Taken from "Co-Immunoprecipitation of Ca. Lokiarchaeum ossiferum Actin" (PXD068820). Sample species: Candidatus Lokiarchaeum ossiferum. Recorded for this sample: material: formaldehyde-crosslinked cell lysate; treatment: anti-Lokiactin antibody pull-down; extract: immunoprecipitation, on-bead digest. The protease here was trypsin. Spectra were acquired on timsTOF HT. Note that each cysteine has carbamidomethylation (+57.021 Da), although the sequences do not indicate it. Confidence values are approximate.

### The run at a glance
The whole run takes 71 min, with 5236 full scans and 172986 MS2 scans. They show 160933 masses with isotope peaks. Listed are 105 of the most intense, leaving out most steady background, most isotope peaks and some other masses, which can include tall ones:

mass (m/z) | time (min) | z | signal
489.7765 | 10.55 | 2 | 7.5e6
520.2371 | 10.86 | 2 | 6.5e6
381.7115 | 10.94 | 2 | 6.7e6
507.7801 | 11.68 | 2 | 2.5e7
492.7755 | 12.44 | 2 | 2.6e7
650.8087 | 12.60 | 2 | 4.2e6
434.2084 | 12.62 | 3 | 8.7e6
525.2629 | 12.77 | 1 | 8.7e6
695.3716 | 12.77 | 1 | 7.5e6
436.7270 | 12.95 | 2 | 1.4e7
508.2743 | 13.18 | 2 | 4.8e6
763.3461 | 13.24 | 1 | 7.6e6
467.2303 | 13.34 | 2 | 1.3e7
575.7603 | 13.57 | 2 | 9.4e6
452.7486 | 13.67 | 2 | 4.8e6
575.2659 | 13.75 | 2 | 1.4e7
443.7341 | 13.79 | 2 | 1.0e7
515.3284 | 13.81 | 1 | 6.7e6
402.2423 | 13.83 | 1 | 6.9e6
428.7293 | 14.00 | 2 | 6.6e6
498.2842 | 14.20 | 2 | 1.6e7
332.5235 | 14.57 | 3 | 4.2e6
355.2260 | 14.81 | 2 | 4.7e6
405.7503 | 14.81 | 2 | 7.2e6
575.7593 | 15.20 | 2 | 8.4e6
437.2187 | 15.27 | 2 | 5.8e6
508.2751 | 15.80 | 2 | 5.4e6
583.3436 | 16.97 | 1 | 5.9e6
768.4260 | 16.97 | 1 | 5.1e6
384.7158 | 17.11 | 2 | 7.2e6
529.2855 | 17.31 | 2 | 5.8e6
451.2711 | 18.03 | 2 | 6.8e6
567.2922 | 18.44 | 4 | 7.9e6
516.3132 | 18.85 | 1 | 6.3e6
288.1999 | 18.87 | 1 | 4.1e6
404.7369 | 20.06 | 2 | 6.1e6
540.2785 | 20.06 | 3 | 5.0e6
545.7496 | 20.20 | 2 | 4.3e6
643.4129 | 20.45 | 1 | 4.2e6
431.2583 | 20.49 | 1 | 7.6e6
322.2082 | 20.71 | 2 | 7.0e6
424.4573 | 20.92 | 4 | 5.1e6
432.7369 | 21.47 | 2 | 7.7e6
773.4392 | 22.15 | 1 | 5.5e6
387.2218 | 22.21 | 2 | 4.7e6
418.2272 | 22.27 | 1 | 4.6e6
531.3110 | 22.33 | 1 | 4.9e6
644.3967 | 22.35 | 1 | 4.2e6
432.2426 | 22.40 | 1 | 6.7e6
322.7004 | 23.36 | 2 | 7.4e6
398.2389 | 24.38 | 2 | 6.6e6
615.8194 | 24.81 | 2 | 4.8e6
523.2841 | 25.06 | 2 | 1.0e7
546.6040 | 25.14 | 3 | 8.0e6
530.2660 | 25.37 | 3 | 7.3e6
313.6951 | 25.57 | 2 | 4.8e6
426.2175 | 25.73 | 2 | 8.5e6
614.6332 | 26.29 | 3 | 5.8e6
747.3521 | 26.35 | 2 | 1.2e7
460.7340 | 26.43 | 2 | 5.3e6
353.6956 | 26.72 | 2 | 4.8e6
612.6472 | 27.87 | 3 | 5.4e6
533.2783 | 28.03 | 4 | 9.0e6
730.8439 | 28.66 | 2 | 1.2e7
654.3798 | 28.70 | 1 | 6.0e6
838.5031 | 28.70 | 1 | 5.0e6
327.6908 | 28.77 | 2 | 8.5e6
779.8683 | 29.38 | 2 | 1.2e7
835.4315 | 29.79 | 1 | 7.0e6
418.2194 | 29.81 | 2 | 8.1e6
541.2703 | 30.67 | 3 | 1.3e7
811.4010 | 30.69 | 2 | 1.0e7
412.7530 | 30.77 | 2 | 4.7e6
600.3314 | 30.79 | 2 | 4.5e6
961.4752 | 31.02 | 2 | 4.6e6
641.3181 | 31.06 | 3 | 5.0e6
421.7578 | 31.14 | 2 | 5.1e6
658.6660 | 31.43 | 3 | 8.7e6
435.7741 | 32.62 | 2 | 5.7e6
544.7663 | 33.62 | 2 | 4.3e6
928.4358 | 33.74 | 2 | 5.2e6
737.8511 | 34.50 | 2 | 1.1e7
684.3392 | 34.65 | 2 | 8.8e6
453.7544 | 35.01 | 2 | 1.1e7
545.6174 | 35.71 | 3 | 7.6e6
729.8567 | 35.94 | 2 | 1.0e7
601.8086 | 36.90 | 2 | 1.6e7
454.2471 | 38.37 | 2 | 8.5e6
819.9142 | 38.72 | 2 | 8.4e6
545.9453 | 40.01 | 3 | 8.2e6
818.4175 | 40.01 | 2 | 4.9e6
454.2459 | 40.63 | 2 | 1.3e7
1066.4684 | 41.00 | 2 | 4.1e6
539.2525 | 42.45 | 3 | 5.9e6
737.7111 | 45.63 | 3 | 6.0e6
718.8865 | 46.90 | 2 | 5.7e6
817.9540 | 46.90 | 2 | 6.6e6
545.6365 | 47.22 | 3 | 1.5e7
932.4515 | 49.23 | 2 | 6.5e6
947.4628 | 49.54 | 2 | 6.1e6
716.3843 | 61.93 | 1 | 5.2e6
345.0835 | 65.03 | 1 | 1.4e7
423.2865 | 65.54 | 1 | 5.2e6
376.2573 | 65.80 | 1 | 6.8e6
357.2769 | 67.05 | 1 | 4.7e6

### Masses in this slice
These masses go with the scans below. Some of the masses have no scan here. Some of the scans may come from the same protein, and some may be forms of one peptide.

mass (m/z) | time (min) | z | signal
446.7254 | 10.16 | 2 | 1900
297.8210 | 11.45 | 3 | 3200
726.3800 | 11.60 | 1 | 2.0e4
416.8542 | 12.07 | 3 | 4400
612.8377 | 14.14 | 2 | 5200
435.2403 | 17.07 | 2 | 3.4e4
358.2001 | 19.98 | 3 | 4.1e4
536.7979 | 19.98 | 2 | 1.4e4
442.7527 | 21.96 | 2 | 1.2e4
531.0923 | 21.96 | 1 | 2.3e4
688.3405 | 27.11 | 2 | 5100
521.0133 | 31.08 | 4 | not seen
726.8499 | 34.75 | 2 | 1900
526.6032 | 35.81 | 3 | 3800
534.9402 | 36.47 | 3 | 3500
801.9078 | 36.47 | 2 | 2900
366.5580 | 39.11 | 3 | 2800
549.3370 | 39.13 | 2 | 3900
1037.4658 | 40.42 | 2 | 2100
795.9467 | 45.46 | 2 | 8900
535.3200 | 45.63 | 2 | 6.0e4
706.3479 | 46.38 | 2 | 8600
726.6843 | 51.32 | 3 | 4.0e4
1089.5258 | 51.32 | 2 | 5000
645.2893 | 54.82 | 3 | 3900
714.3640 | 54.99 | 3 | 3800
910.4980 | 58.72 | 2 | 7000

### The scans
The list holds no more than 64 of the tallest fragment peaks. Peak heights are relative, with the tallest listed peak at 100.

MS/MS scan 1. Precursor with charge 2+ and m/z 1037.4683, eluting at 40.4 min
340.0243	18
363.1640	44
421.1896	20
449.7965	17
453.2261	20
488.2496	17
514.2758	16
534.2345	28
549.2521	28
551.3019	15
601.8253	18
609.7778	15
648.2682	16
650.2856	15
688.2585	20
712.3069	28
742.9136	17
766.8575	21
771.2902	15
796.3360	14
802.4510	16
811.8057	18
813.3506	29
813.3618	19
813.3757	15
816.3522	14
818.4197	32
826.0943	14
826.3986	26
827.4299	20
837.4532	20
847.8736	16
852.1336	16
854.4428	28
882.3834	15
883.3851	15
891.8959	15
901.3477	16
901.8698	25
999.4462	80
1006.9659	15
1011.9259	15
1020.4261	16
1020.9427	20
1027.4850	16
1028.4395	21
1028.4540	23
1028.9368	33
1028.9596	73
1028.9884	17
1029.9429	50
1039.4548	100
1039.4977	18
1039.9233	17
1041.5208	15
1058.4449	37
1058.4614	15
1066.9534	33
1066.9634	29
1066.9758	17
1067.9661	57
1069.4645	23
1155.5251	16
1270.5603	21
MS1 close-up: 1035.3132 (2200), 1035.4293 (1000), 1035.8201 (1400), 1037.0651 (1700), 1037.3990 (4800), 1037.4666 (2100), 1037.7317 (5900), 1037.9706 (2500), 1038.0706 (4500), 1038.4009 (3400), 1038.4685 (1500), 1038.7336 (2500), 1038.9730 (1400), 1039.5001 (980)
Putative peptide: QYANGNGVDGVWTYDDATK, 75%
Peak assignments: [(363.1640, "b3+"), (534.2345, "b5+"), (549.2521, "y5+"), (648.2682, "b6+"), (688.2585, "b7-NH3+"), (712.3069, "y6+"), (796.3360, "y7-NH3+"), (813.3618, "y7+"), (847.8736, "y16-NH3++"), (883.3851, "y17-NH3++"), (891.8959, "y17++"), (999.4462, "y8+"), (1028.4540, "p-H2O++"), (1028.9368, "p-NH3++"), (1058.4614, "b11-NH3+"), (1155.5251, "y10+"), (1270.5603, "y11+")]

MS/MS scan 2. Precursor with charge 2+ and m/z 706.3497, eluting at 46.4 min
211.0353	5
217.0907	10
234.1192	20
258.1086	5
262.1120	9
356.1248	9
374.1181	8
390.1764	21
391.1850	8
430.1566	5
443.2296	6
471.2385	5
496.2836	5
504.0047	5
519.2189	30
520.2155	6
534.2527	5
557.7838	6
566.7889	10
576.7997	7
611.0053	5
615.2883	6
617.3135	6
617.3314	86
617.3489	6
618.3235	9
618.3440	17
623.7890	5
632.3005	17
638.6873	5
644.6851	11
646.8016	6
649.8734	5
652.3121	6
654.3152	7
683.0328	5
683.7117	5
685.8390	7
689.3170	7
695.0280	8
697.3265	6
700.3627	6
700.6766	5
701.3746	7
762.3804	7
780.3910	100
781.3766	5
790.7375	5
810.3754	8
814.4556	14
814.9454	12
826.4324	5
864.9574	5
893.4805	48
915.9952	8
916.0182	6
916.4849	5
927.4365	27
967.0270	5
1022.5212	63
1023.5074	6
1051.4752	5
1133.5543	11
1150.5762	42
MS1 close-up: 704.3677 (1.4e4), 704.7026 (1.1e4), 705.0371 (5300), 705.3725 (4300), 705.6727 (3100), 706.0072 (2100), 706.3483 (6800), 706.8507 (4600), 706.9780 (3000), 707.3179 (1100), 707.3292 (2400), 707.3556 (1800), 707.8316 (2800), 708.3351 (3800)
Putative peptide: NFQEIYPMIEK, 99%
Protein: Metallo-beta-lactamase domain-containing protein (NEF87_003180, A0ABY6HTY6)
Peak assignments: [(258.1086, "QE internal"), (390.1764, "b3+"), (519.2189, "b4+"), (534.2527, "QEIY internal"), (566.7889, "y9-H2O++"), (617.3314, "y5+"), (632.3005, "b5+"), (762.3804, "y6-H2O+"), (780.3910, "y6+"), (893.4805, "y7+"), (1022.5212, "y8+"), (1133.5543, "y9-NH3+"), (1150.5762, "y9+")]

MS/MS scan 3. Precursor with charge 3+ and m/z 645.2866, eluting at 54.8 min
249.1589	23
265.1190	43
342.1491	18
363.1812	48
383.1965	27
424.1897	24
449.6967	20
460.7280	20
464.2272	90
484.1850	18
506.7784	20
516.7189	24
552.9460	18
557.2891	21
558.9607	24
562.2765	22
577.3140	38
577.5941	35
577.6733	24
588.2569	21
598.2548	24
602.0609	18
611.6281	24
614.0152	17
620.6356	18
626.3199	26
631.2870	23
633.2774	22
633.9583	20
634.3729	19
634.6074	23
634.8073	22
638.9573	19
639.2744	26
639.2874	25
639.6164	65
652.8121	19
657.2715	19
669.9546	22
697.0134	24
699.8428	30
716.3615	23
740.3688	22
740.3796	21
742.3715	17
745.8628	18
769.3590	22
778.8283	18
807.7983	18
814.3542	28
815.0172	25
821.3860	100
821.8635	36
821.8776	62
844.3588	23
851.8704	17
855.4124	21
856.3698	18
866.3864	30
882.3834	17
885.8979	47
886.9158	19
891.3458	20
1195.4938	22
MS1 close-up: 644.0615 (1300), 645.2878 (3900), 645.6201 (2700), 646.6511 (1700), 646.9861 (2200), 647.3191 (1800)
Putative peptide: YENMQHYLDYLTGMR, 99%
Protein: Metallo-beta-lactamase domain-containing protein (NEF87_003180, A0ABY6HTY6)
Peak assignments: [(265.1190, "a2+"), (363.1812, "y3+"), (464.2272, "y4+"), (577.3140, "y5+"), (634.8073, "y10++"), (639.2874, "p-H2O+++"), (639.6164, "p-NH3+++"), (740.3796, "y6+"), (821.3860, "y13++"), (855.4124, "y7+"), (885.8979, "y14++")]

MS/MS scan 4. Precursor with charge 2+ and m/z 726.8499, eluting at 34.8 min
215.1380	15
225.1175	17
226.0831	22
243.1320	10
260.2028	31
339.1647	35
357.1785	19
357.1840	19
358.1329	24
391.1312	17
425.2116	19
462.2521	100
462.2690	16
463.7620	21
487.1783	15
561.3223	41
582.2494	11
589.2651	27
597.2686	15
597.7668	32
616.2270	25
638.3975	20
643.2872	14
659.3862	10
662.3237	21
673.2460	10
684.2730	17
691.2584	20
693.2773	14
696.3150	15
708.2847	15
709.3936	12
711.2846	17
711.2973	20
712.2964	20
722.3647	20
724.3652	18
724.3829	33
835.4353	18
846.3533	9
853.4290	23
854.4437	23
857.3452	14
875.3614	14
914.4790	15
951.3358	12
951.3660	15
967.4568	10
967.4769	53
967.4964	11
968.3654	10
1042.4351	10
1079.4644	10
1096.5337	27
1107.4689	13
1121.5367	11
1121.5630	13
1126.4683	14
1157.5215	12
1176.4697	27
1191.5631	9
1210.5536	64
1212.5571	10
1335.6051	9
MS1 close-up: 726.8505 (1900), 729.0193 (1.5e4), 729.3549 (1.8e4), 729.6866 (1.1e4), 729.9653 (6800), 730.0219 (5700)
Putative peptide: ELNENEYVSDIK, 99%
Protein: DUF4956 domain-containing protein (NEF87_004289, A0ABY6HZK7)
Peak assignments: [(215.1380, "a2+"), (243.1320, "b2+"), (339.1647, "b3-H2O+"), (357.1785, "b3+"), (358.1329, "NEN internal"), (462.2521, "y4+"), (487.1783, "NENE internal"), (561.3223, "y5+"), (582.2494, "b5-H2O+"), (597.2686, "y10-NH3++"), (662.3237, "y11++"), (711.2973, "b6-H2O+"), (724.3829, "y6+"), (835.4353, "y7-H2O+"), (853.4290, "y7+"), (967.4769, "y8+"), (1096.5337, "y9+"), (1176.4697, "b10-NH3+"), (1210.5536, "y10+")]

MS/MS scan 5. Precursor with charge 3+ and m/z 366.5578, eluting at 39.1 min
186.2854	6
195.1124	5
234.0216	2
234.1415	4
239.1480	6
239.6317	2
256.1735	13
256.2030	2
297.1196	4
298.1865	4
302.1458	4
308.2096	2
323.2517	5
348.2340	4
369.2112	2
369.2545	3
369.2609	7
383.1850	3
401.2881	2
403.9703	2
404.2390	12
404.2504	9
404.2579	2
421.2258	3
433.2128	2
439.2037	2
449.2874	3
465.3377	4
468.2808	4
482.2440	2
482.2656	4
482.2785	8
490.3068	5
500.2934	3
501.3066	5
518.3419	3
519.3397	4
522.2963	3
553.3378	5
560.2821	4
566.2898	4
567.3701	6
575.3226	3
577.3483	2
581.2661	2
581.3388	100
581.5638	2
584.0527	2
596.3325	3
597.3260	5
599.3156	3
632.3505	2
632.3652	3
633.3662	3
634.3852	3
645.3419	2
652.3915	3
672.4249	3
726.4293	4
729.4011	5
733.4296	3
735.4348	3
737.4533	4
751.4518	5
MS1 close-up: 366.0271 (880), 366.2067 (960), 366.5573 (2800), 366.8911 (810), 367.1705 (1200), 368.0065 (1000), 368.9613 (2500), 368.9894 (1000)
Putative peptide: VRIPDLGISK, 99%
Protein: Metallo-beta-lactamase domain-containing protein (NEF87_003180, A0ABY6HTY6)
Peak assignments: [(234.1415, "y2+"), (239.1480, "b2-NH3+"), (256.1735, "b2+"), (369.2609, "b3+"), (404.2504, "y4+"), (449.2874, "b4-NH3+"), (581.3388, "b5+"), (632.3652, "y6+"), (729.4011, "y7+"), (733.4296, "b7-H2O+"), (751.4518, "b7+")]

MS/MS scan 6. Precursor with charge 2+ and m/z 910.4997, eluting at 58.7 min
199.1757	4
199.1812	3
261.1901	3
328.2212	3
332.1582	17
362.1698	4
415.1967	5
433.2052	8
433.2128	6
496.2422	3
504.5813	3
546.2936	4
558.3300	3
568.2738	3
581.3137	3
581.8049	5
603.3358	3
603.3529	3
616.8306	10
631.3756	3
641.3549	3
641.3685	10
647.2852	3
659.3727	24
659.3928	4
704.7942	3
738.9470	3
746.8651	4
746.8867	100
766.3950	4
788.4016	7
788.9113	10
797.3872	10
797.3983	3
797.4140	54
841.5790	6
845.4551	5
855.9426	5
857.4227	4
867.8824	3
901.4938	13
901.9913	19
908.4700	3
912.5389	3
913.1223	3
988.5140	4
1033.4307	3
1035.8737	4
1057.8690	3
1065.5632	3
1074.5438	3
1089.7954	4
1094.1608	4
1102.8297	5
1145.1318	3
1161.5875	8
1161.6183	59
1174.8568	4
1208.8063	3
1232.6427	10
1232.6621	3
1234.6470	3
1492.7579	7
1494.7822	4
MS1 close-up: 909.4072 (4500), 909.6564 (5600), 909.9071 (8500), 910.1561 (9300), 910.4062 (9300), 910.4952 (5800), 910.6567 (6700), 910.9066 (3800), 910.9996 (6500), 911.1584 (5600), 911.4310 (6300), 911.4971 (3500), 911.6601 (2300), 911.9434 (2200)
Putative peptide: unassigned

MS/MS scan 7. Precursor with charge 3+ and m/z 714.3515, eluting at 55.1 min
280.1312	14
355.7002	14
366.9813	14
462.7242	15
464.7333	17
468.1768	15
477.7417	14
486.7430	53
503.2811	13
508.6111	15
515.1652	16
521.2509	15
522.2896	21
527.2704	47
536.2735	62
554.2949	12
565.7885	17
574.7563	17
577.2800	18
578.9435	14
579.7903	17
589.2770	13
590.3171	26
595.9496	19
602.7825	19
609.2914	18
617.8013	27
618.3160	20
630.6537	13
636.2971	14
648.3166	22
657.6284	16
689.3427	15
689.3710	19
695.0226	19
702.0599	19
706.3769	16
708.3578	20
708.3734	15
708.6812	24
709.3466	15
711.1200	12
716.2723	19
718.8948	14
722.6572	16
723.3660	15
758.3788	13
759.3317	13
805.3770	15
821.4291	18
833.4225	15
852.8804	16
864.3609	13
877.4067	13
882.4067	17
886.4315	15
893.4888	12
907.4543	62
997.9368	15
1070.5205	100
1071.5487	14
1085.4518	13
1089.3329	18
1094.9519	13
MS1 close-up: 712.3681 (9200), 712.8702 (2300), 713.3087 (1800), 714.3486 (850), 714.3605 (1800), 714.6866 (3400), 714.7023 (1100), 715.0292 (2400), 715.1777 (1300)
Putative peptide: KREDVEQSVYSMVSDALGK, 90%
Protein: Band 7 domain-containing protein (NEF87_004764, A0ABY6I1A3)
Peak assignments: [(477.7417, "b8-H2O++"), (486.7430, "b8++"), (503.2811, "y5+"), (527.2704, "b9-H2O++"), (536.2735, "b9++"), (590.3171, "y6+"), (609.2914, "b10-NH3++"), (617.8013, "b10++"), (689.3710, "y7+"), (708.3578, "p-H2O+++"), (708.6812, "p-NH3+++"), (877.4067, "b15++"), (907.4543, "y9+"), (1070.5205, "y10+"), (1071.5487, "b9+")]

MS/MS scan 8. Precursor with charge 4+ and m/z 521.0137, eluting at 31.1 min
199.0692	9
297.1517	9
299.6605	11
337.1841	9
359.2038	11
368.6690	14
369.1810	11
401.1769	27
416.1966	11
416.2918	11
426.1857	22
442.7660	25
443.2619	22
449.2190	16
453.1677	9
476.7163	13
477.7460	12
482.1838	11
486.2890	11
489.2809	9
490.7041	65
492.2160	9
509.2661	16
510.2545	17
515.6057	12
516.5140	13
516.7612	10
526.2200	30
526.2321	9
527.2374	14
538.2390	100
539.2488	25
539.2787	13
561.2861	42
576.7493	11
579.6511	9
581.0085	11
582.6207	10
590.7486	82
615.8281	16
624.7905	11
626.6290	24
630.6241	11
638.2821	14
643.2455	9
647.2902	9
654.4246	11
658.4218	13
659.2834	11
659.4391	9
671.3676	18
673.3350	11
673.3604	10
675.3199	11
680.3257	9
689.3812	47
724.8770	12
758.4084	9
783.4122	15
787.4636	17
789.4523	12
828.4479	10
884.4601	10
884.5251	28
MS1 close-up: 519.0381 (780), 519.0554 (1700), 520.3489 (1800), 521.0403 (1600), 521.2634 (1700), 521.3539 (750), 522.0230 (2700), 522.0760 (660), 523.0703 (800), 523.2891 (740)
Putative peptide: RDEHPTDEAELVKLEDGK, 99%
Protein: MobA-like NTP transferase domain-containing protein (NEF87_004220, A0ABY6HWM5)
Peak assignments: [(368.6690, "b6++"), (401.1769, "b3+"), (426.1857, "b7++"), (442.7660, "y8-NH3++"), (490.7041, "b8++"), (516.5140, "p-H2O++++"), (516.7612, "p-NH3++++"), (526.2200, "b9++"), (538.2390, "b4+"), (561.2861, "y5+"), (590.7486, "b10++"), (615.8281, "y11++"), (626.6290, "b16+++"), (638.2821, "b11-H2O++"), (647.2902, "b11++"), (671.3676, "y6-H2O+"), (673.3350, "y12++"), (689.3812, "y6+"), (884.5251, "y8-NH3+")]

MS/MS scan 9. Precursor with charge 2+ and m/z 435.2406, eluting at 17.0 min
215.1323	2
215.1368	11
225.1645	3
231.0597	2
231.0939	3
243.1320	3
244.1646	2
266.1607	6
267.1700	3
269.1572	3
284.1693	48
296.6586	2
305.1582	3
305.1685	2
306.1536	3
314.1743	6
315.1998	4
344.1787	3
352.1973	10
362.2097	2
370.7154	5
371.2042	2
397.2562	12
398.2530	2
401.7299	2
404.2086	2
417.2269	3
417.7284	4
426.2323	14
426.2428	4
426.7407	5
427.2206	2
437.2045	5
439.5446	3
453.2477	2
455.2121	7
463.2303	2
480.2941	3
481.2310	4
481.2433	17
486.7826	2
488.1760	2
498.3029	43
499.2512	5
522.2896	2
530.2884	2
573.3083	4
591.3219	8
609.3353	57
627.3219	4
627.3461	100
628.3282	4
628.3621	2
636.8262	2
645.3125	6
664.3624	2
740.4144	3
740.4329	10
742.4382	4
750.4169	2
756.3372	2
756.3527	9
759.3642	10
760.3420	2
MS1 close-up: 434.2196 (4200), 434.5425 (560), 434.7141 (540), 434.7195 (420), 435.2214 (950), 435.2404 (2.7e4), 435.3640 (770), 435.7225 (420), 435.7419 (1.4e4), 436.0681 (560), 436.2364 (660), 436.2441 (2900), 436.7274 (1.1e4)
Putative peptide: EIETLHK, 85%
Protein: MobA-like NTP transferase domain-containing protein (NEF87_004220, A0ABY6HWM5)
Peak assignments: [(215.1368, "a2+"), (243.1320, "b2+"), (266.1607, "y2-H2O+"), (284.1693, "y2+"), (305.1685, "y5-H2O++"), (314.1743, "y5++"), (344.1787, "a3+"), (352.1973, "TLH internal"), (362.2097, "y6-NH3++"), (370.7154, "y6++"), (397.2562, "y3+"), (426.2323, "p-H2O++"), (455.2121, "b4-H2O+"), (480.2941, "y4-H2O+"), (498.3029, "y4+"), (609.3353, "y5-H2O+"), (627.3461, "y5+"), (740.4329, "y6+")]

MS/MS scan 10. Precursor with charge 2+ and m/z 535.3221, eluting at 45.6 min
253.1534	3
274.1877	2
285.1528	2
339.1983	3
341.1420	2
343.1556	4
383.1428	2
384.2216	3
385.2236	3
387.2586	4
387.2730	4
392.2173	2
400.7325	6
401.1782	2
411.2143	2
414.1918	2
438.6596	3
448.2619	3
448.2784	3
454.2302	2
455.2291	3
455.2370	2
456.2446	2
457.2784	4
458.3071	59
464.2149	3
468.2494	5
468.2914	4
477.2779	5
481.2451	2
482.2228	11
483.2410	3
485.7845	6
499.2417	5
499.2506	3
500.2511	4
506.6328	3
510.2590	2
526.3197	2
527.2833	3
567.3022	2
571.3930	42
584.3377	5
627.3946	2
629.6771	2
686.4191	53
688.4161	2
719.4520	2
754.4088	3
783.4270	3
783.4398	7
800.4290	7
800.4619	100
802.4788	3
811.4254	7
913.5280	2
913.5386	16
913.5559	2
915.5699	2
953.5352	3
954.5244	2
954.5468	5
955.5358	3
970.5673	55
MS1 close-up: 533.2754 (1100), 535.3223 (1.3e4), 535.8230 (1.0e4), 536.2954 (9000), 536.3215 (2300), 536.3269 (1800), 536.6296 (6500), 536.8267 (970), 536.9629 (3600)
Putative peptide: VGLNDIAIVR, 99%
Protein: MobA-like NTP transferase domain-containing protein (NEF87_004220, A0ABY6HWM5)
Peak assignments: [(274.1877, "y2+"), (285.1528, "GLN internal"), (384.2216, "b4+"), (387.2730, "y3+"), (392.2173, "y7-NH3++"), (400.7325, "y7++"), (448.2784, "y8-H2O++"), (456.2446, "LNDI internal"), (457.2784, "y8++"), (458.3071, "y4+"), (477.2779, "y9-NH3++"), (481.2451, "b5-H2O+"), (482.2228, "b5-NH3+"), (485.7845, "y9++"), (499.2506, "b5+"), (526.3197, "p-H2O++"), (571.3930, "y5+"), (686.4191, "y6+"), (783.4398, "y7-NH3+"), (800.4619, "y7+"), (913.5386, "y8+"), (953.5352, "y9-NH3+"), (970.5673, "y9+")]

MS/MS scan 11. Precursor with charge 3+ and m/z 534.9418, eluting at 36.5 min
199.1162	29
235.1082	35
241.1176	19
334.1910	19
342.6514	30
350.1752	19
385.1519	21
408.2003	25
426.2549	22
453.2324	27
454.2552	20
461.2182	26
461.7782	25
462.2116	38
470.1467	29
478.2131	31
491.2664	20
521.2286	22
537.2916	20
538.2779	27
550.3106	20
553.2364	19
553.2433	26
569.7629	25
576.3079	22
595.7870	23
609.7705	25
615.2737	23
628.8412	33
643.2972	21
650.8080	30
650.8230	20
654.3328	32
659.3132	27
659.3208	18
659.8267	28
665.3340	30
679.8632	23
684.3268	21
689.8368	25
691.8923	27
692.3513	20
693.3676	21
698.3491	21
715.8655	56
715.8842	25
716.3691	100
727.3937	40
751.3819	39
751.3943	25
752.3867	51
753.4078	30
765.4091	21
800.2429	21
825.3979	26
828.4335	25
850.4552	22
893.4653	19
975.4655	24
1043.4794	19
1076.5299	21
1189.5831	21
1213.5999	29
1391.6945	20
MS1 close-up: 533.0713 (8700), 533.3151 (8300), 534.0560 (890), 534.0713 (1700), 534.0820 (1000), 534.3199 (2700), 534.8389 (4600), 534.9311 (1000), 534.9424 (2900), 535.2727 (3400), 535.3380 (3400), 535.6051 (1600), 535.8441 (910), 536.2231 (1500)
Putative peptide: TALQNHLSYLEDAK, 99%
Protein: HTH arsR-type domain-containing protein (NEF87_001529, A0ABY6HRP7)
Peak assignments: [(462.2116, "y4+"), (538.2779, "y9++"), (650.8080, "y11-NH3++"), (659.3208, "y11++"), (659.8267, "y11++ 13C"), (665.3340, "b6+"), (684.3268, "b12-H2O++"), (715.8655, "y12++"), (751.3819, "y13++"), (825.3979, "y7+"), (1189.5831, "y10+")]

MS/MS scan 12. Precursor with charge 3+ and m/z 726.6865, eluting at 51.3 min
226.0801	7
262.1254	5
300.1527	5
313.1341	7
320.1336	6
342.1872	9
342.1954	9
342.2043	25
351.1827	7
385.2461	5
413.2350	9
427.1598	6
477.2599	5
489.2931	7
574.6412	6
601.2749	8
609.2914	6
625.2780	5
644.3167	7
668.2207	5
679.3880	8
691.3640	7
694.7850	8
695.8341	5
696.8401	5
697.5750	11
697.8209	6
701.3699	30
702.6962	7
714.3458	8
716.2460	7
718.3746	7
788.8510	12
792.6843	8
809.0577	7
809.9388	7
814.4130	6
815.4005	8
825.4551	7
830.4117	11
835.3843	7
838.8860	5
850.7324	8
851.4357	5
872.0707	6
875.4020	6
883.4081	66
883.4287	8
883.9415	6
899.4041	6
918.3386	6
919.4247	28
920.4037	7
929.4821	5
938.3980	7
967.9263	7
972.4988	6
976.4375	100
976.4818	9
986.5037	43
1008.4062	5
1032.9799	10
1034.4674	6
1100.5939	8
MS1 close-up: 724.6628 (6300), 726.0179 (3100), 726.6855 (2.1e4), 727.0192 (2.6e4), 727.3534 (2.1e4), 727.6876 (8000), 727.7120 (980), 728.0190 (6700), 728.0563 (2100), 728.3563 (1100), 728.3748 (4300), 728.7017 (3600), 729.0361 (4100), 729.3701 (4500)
Putative peptide: ILDAPYDMCIGVEPDWRK, 99%
Protein: MobA-like NTP transferase domain-containing protein (NEF87_004220, A0ABY6HWM5)
Peak assignments: [(300.1527, "LDA internal"), (342.1872, "y5-H2O++"), (342.2043, "b3+"), (385.2461, "a4+"), (413.2350, "b4+"), (489.2931, "y3+"), (695.8341, "y11++"), (701.3699, "y5+"), (830.4117, "y6+"), (883.4081, "y14++"), (919.4247, "b8+"), (929.4821, "y7+"), (967.9263, "y16-NH3++"), (976.4375, "y16++"), (986.5037, "y8+"), (1032.9799, "y17++")]

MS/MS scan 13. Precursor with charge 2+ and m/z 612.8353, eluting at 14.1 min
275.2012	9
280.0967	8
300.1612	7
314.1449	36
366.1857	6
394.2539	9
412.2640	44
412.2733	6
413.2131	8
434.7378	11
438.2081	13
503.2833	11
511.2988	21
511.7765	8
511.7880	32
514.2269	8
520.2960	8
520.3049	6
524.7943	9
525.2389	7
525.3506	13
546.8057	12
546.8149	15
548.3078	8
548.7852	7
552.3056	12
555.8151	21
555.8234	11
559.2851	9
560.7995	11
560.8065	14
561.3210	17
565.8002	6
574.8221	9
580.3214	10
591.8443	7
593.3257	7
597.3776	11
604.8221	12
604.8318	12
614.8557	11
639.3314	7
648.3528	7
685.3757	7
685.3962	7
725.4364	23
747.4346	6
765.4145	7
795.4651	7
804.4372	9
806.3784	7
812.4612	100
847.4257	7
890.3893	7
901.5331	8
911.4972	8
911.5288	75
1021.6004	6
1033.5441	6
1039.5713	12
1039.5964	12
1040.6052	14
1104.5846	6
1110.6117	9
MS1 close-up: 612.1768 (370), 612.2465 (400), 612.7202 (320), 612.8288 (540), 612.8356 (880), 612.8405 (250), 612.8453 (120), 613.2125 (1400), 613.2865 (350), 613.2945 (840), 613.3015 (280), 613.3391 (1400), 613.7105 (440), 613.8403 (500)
Putative peptide: NAQVSEAIHKK, 99%
Protein: Band 7 domain-containing protein (NEF87_004764, A0ABY6I1A3)
Peak assignments: [(314.1449, "b3+"), (394.2539, "y3-H2O+"), (412.2640, "y3+"), (413.2131, "b4+"), (511.7880, "y9-NH3++"), (520.2960, "y9++"), (525.3506, "y4+"), (546.8149, "y10-H2O++"), (555.8151, "y10++"), (725.4364, "y6+"), (812.4612, "y7+"), (911.5288, "y8+"), (1039.5964, "y9+"), (1040.6052, "y9+ 13C"), (1110.6117, "y10+")]

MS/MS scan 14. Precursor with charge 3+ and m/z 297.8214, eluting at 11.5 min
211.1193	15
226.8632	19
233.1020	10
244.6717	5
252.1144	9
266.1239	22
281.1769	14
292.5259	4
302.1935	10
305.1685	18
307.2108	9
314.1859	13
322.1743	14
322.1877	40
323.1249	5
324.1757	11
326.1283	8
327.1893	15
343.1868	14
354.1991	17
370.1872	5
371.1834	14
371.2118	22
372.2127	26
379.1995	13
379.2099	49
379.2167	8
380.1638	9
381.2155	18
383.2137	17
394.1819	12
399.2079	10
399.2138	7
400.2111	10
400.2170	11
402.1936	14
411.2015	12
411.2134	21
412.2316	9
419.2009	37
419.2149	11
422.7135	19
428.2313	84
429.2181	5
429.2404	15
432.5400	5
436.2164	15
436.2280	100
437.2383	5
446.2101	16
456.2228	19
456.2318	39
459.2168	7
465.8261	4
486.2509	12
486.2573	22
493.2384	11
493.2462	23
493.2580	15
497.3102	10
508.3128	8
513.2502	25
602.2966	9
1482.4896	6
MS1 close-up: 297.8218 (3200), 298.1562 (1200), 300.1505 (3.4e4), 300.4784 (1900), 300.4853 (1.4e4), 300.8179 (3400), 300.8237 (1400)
Putative peptide: GR(me)GGGGGGFR, 40%
Protein: Keratin, type II cytoskeletal 2 epidermal (KRT2, P35908, Homo sapiens) (or a close relative), a common contaminant, if the peptide is right
Peak assignments: [(211.1193, "b2-NH3+"), (322.1877, "y2+"), (324.1757, "b4-H2O+"), (371.2118, "a5+"), (379.2099, "y3+"), (399.2079, "b5+"), (419.2009, "y4-NH3+"), (428.2313, "a6+"), (436.2280, "y4+"), (456.2318, "b6+"), (493.2462, "y5+"), (513.2502, "b7+")]

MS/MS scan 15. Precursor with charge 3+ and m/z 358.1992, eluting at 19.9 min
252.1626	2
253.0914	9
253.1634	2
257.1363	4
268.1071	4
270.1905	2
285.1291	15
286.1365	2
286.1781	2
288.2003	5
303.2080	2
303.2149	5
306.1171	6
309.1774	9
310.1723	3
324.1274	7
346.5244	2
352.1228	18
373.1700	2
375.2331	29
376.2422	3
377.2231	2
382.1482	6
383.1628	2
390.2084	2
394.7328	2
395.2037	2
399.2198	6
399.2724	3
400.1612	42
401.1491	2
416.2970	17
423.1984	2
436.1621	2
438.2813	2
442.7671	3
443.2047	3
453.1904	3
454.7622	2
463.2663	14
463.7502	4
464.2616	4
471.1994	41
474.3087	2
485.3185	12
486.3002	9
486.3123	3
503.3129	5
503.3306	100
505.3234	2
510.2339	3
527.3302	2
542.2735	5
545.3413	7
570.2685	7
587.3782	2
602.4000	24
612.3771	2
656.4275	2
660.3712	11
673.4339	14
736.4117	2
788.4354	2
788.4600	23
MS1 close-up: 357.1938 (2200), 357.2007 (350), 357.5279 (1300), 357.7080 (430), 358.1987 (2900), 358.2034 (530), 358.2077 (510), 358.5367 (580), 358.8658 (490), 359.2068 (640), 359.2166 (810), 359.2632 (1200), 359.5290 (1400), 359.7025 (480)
Putative peptide: FHDAVSIRK, 99%
Protein: MobA-like NTP transferase domain-containing protein (NEF87_004220, A0ABY6HWM5)
Peak assignments: [(253.0914, "HD internal"), (257.1363, "a2+"), (270.1905, "IR internal"), (285.1291, "b2+"), (303.2149, "y2+"), (309.1774, "y8+++"), (373.1700, "DAVS internal"), (382.1482, "b3-H2O+"), (394.7328, "y7++"), (399.2724, "y3-NH3+"), (400.1612, "b3+"), (416.2970, "y3+"), (423.1984, "HDAV internal"), (443.2047, "a4+"), (453.1904, "b4-H2O+"), (463.2663, "y8++"), (463.7502, "b8++"), (471.1994, "b4+"), (485.3185, "y4-H2O+"), (486.3002, "y4-NH3+"), (503.3306, "y4+"), (542.2735, "a5+"), (570.2685, "b5+"), (602.4000, "y5+"), (673.4339, "y6+"), (788.4600, "y7+")]

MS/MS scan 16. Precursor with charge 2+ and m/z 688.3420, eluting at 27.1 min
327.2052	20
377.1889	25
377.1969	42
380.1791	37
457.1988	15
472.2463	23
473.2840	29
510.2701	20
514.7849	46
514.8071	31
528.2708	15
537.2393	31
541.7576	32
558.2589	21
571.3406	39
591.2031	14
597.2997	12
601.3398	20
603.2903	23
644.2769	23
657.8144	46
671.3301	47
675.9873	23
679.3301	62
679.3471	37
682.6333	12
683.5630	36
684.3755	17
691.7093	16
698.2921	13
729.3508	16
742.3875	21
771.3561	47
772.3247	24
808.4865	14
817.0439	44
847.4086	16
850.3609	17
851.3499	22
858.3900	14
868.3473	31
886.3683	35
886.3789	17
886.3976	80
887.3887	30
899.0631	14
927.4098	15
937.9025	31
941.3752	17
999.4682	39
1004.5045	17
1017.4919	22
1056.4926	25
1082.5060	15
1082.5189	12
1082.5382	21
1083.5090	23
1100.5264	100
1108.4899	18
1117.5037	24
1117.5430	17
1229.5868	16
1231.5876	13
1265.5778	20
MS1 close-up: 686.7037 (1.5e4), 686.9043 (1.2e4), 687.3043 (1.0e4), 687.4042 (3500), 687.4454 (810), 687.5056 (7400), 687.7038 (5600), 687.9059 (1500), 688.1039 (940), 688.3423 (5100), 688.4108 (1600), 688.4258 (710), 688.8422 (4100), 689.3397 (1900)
Putative peptide: (ac)-SIERENDLTEK, 98%
Protein: Uncharacterized protein (NEF87_000965, A0ABY6HMD6)
Peak assignments: [(377.1969, "y3+"), (510.2701, "b4-H2O+"), (528.2708, "b4+"), (541.7576, "b9-H2O++"), (558.2589, "y9-H2O++"), (679.3301, "p-H2O++"), (771.3561, "b6+"), (858.3900, "a7+"), (886.3976, "b7+"), (999.4682, "b8+"), (1004.5045, "y8+"), (1082.5060, "b9-H2O+"), (1083.5090, "b9-NH3+"), (1100.5264, "b9+"), (1229.5868, "b10+")]

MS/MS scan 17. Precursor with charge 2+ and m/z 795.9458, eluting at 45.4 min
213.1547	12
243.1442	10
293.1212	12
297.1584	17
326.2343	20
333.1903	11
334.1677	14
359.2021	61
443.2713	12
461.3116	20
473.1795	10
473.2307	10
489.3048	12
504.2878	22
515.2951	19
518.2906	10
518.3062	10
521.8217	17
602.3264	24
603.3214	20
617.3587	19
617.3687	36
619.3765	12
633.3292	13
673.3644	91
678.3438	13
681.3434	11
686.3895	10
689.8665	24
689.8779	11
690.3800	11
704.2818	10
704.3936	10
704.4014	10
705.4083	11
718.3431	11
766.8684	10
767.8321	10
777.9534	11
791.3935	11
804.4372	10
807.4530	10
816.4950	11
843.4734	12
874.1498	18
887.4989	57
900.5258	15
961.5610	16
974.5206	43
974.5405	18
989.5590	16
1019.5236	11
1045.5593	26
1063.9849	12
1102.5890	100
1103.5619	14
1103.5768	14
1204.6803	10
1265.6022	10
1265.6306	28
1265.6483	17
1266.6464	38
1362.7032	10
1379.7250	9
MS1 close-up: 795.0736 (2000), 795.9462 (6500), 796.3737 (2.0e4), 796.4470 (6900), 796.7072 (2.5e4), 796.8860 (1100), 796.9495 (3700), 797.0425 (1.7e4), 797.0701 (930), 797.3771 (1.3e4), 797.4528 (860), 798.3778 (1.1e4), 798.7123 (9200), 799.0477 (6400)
Putative peptide: LIYRASTLASGVPSR, 99%
Peak assignments: [(359.2021, "y3+"), (504.2878, "IYRA internal"), (515.2951, "y5+"), (602.3264, "y6+"), (617.3687, "b5+"), (673.3644, "y7+"), (686.3895, "b6-H2O+"), (704.4014, "b6+"), (887.4989, "y9+"), (900.5258, "b8-H2O+"), (974.5206, "y10+"), (989.5590, "b9+"), (1045.5593, "y11+")]

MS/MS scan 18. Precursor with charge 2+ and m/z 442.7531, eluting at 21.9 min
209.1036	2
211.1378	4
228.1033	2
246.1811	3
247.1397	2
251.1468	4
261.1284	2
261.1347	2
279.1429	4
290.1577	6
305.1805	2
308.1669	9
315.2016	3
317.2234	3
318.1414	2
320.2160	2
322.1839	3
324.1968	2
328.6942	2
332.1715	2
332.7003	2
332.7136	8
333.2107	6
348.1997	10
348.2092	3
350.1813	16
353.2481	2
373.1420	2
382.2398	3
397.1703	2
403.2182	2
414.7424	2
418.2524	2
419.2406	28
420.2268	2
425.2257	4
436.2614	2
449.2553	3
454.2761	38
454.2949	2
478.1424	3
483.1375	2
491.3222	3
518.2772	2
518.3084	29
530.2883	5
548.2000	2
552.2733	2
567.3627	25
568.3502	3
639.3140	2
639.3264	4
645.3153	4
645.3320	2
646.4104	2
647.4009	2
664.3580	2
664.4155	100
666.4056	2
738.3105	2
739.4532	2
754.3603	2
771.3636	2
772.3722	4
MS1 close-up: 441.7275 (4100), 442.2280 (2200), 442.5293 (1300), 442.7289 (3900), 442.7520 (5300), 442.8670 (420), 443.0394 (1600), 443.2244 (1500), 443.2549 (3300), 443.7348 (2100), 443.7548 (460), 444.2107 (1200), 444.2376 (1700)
Putative peptide: GYPIHAVK, 98%
Protein: MobA-like NTP transferase domain-containing protein (NEF87_004220, A0ABY6HWM5)
Peak assignments: [(209.1036, "HA internal"), (246.1811, "y2+"), (317.2234, "y3+"), (318.1414, "b3+"), (324.1968, "y6-NH3++"), (332.7136, "y6++"), (419.2406, "PIHA internal"), (454.2761, "y4+"), (518.3084, "PIHAV internal"), (567.3627, "y5+"), (639.3264, "b6+"), (664.4155, "y6+")]

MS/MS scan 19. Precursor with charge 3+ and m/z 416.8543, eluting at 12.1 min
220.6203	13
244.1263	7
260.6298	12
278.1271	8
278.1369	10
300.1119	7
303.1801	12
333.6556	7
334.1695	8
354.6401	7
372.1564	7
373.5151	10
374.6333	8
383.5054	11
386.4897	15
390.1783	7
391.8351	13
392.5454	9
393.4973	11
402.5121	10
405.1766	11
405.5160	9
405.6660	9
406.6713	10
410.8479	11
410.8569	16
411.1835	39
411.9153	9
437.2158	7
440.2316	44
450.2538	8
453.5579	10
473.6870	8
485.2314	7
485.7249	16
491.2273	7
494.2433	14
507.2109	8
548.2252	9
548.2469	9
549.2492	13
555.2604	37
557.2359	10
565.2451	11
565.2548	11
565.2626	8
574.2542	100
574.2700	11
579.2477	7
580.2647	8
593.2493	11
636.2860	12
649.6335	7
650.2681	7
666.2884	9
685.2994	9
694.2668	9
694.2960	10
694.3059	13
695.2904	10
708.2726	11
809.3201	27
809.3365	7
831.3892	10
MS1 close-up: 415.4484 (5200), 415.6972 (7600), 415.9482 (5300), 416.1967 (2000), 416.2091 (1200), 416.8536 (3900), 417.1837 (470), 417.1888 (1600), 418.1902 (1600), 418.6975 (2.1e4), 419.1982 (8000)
Putative peptide: TCRFEDHQR, 99%
Protein: MobA-like NTP transferase domain-containing protein (NEF87_004220, A0ABY6HWM5)
Peak assignments: [(220.6203, "y3++"), (278.1369, "y4++"), (303.1801, "y2+"), (333.6556, "y5-H2O++"), (410.8569, "p-H2O+++"), (411.1835, "p-NH3+++"), (440.2316, "y3+"), (473.6870, "b7++"), (485.2314, "y7-H2O++"), (485.7249, "y7-NH3++"), (494.2433, "y7++"), (548.2252, "b4-NH3+"), (548.2469, "RFED internal"), (555.2604, "y4+"), (565.2548, "b4+"), (574.2542, "y8++"), (593.2493, "CRFE internal"), (666.2884, "y5-H2O+"), (694.2960, "b5+"), (809.3201, "b6+"), (831.3892, "y6+")]

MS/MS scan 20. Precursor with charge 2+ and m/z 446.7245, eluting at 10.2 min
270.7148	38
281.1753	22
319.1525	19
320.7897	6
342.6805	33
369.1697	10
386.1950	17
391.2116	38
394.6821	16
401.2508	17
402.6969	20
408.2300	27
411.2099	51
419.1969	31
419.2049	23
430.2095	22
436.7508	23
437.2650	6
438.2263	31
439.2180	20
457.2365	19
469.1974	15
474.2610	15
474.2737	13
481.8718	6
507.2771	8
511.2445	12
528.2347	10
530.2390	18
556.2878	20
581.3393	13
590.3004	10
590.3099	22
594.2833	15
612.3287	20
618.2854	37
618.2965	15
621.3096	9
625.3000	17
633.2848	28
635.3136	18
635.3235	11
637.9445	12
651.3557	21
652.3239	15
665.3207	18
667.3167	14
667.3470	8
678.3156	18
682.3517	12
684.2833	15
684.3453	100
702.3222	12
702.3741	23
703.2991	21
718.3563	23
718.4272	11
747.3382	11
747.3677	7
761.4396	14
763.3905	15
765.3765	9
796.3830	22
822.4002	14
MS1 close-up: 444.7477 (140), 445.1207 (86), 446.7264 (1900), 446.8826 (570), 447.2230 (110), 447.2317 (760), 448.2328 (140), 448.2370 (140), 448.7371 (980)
Putative peptide: unassigned

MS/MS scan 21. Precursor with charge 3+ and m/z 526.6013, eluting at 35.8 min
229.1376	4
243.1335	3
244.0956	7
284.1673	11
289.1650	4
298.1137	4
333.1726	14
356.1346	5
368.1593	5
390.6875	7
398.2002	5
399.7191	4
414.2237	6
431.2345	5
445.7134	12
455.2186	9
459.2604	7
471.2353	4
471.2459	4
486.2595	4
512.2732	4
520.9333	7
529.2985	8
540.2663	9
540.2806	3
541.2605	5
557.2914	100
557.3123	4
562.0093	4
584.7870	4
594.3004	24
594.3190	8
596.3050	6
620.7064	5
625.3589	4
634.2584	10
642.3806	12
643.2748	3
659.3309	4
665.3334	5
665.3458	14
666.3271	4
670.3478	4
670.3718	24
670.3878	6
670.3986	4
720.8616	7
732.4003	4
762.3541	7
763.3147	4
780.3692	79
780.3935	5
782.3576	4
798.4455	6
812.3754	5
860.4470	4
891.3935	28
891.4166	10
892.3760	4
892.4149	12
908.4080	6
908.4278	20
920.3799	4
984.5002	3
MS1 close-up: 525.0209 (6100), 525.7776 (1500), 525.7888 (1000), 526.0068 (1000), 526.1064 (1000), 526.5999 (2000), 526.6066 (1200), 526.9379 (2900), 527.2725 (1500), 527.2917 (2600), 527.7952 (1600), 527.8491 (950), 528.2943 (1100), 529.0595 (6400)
Putative peptide: KDELAIQDAYFHK, 99%
Protein: HTH arsR-type domain-containing protein (NEF87_001529, A0ABY6HRP7)
Peak assignments: [(243.1335, "EL internal"), (284.1673, "y2+"), (333.1726, "y5++"), (390.6875, "y6++"), (399.7191, "b7++"), (431.2345, "y3+"), (445.7134, "y7-H2O++"), (486.2595, "b4+"), (520.9333, "p-NH3+++"), (529.2985, "a5+"), (540.2663, "b5-NH3+"), (557.2914, "b5+"), (594.3004, "y4+"), (594.3190, "y10-H2O++"), (642.3806, "a6+"), (659.3309, "y11-NH3++"), (665.3458, "y5+"), (670.3718, "b6+"), (762.3541, "y6-H2O+"), (780.3692, "y6+"), (798.4455, "b7+"), (891.3935, "y7-NH3+"), (908.4278, "y7+"), (984.5002, "b9+")]

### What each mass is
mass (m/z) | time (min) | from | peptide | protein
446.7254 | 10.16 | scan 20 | not assigned | -
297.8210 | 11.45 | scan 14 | GR(me)GGGGGGFR (only a guess) | KRT2 of Homo sapiens (or a close relative), a contaminant, if the peptide is right
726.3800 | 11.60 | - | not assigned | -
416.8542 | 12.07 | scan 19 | TCRFEDHQR | MobA-like NTP transferase domain-containing protein (A0ABY6HWM5)
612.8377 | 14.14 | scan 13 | NAQVSEAIHKK | Band 7 domain-containing protein (A0ABY6I1A3)
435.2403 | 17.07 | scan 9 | EIETLHK | MobA-like NTP transferase domain-containing protein (A0ABY6HWM5)
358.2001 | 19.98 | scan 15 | FHDAVSIRK | MobA-like NTP transferase domain-containing protein (A0ABY6HWM5)
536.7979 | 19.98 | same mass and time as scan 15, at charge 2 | FHDAVSIRK | MobA-like NTP transferase domain-containing protein (A0ABY6HWM5)
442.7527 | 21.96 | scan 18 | GYPIHAVK | MobA-like NTP transferase domain-containing protein (A0ABY6HWM5)
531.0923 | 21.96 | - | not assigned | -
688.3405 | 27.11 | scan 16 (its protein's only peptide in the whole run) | (ac)-SIERENDLTEK | Uncharacterized protein (A0ABY6HMD6) (rests on one peptide)
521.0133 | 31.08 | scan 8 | RDEHPTDEAELVKLEDGK | MobA-like NTP transferase domain-containing protein (A0ABY6HWM5)
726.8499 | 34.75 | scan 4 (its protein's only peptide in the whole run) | ELNENEYVSDIK | DUF4956 domain-containing protein (A0ABY6HZK7) (rests on one peptide)
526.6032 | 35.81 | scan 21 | KDELAIQDAYFHK | HTH arsR-type domain-containing protein (A0ABY6HRP7)
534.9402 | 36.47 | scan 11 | TALQNHLSYLEDAK | HTH arsR-type domain-containing protein (A0ABY6HRP7)
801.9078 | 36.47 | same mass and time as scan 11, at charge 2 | TALQNHLSYLEDAK | HTH arsR-type domain-containing protein (A0ABY6HRP7)
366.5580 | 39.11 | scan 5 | VRIPDLGISK | Metallo-beta-lactamase domain-containing protein (A0ABY6HTY6)
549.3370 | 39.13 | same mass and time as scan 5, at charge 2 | VRIPDLGISK | Metallo-beta-lactamase domain-containing protein (A0ABY6HTY6)
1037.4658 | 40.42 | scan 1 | QYANGNGVDGVWTYDDATK (uncertain) | -
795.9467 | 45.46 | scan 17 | LIYRASTLASGVPSR | -
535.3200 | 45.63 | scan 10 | VGLNDIAIVR | MobA-like NTP transferase domain-containing protein (A0ABY6HWM5)
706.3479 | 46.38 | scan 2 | NFQEIYPMIEK | Metallo-beta-lactamase domain-containing protein (A0ABY6HTY6)
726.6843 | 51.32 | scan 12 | ILDAPYDMCIGVEPDWRK | MobA-like NTP transferase domain-containing protein (A0ABY6HWM5)
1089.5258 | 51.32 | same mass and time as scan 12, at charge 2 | ILDAPYDMCIGVEPDWRK | MobA-like NTP transferase domain-containing protein (A0ABY6HWM5)
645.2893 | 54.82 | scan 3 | YENMQHYLDYLTGMR | Metallo-beta-lactamase domain-containing protein (A0ABY6HTY6)
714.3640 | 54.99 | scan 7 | KREDVEQSVYSMVSDALGK | Band 7 domain-containing protein (A0ABY6I1A3)
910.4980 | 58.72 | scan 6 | not assigned | -

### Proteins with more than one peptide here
- Scans 2, 3 and 5: 3 peptides of Metallo-beta-lactamase domain-containing protein (NEF87_003180, A0ABY6HTY6). These scans cover residues 128-137, 220-234 and 251-261 of its 283 residues.
- Scans 7 and 13: 2 peptides of Band 7 domain-containing protein (NEF87_004764, A0ABY6I1A3). These scans cover residues 147-165 and 201-211 of its 406 residues.
- Scans 8, 9, 10, 12, 15, 18 and 19: 7 peptides of MobA-like NTP transferase domain-containing protein (NEF87_004220, A0ABY6HWM5). These scans cover residues 104-120, 177-194, 199-216, 259-276 and 290-297 of its 323 residues.
- Scans 11 and 21: 2 peptides of HTH arsR-type domain-containing protein (NEF87_001529, A0ABY6HRP7). These scans cover residues 59-72 and 180-192 of its 462 residues.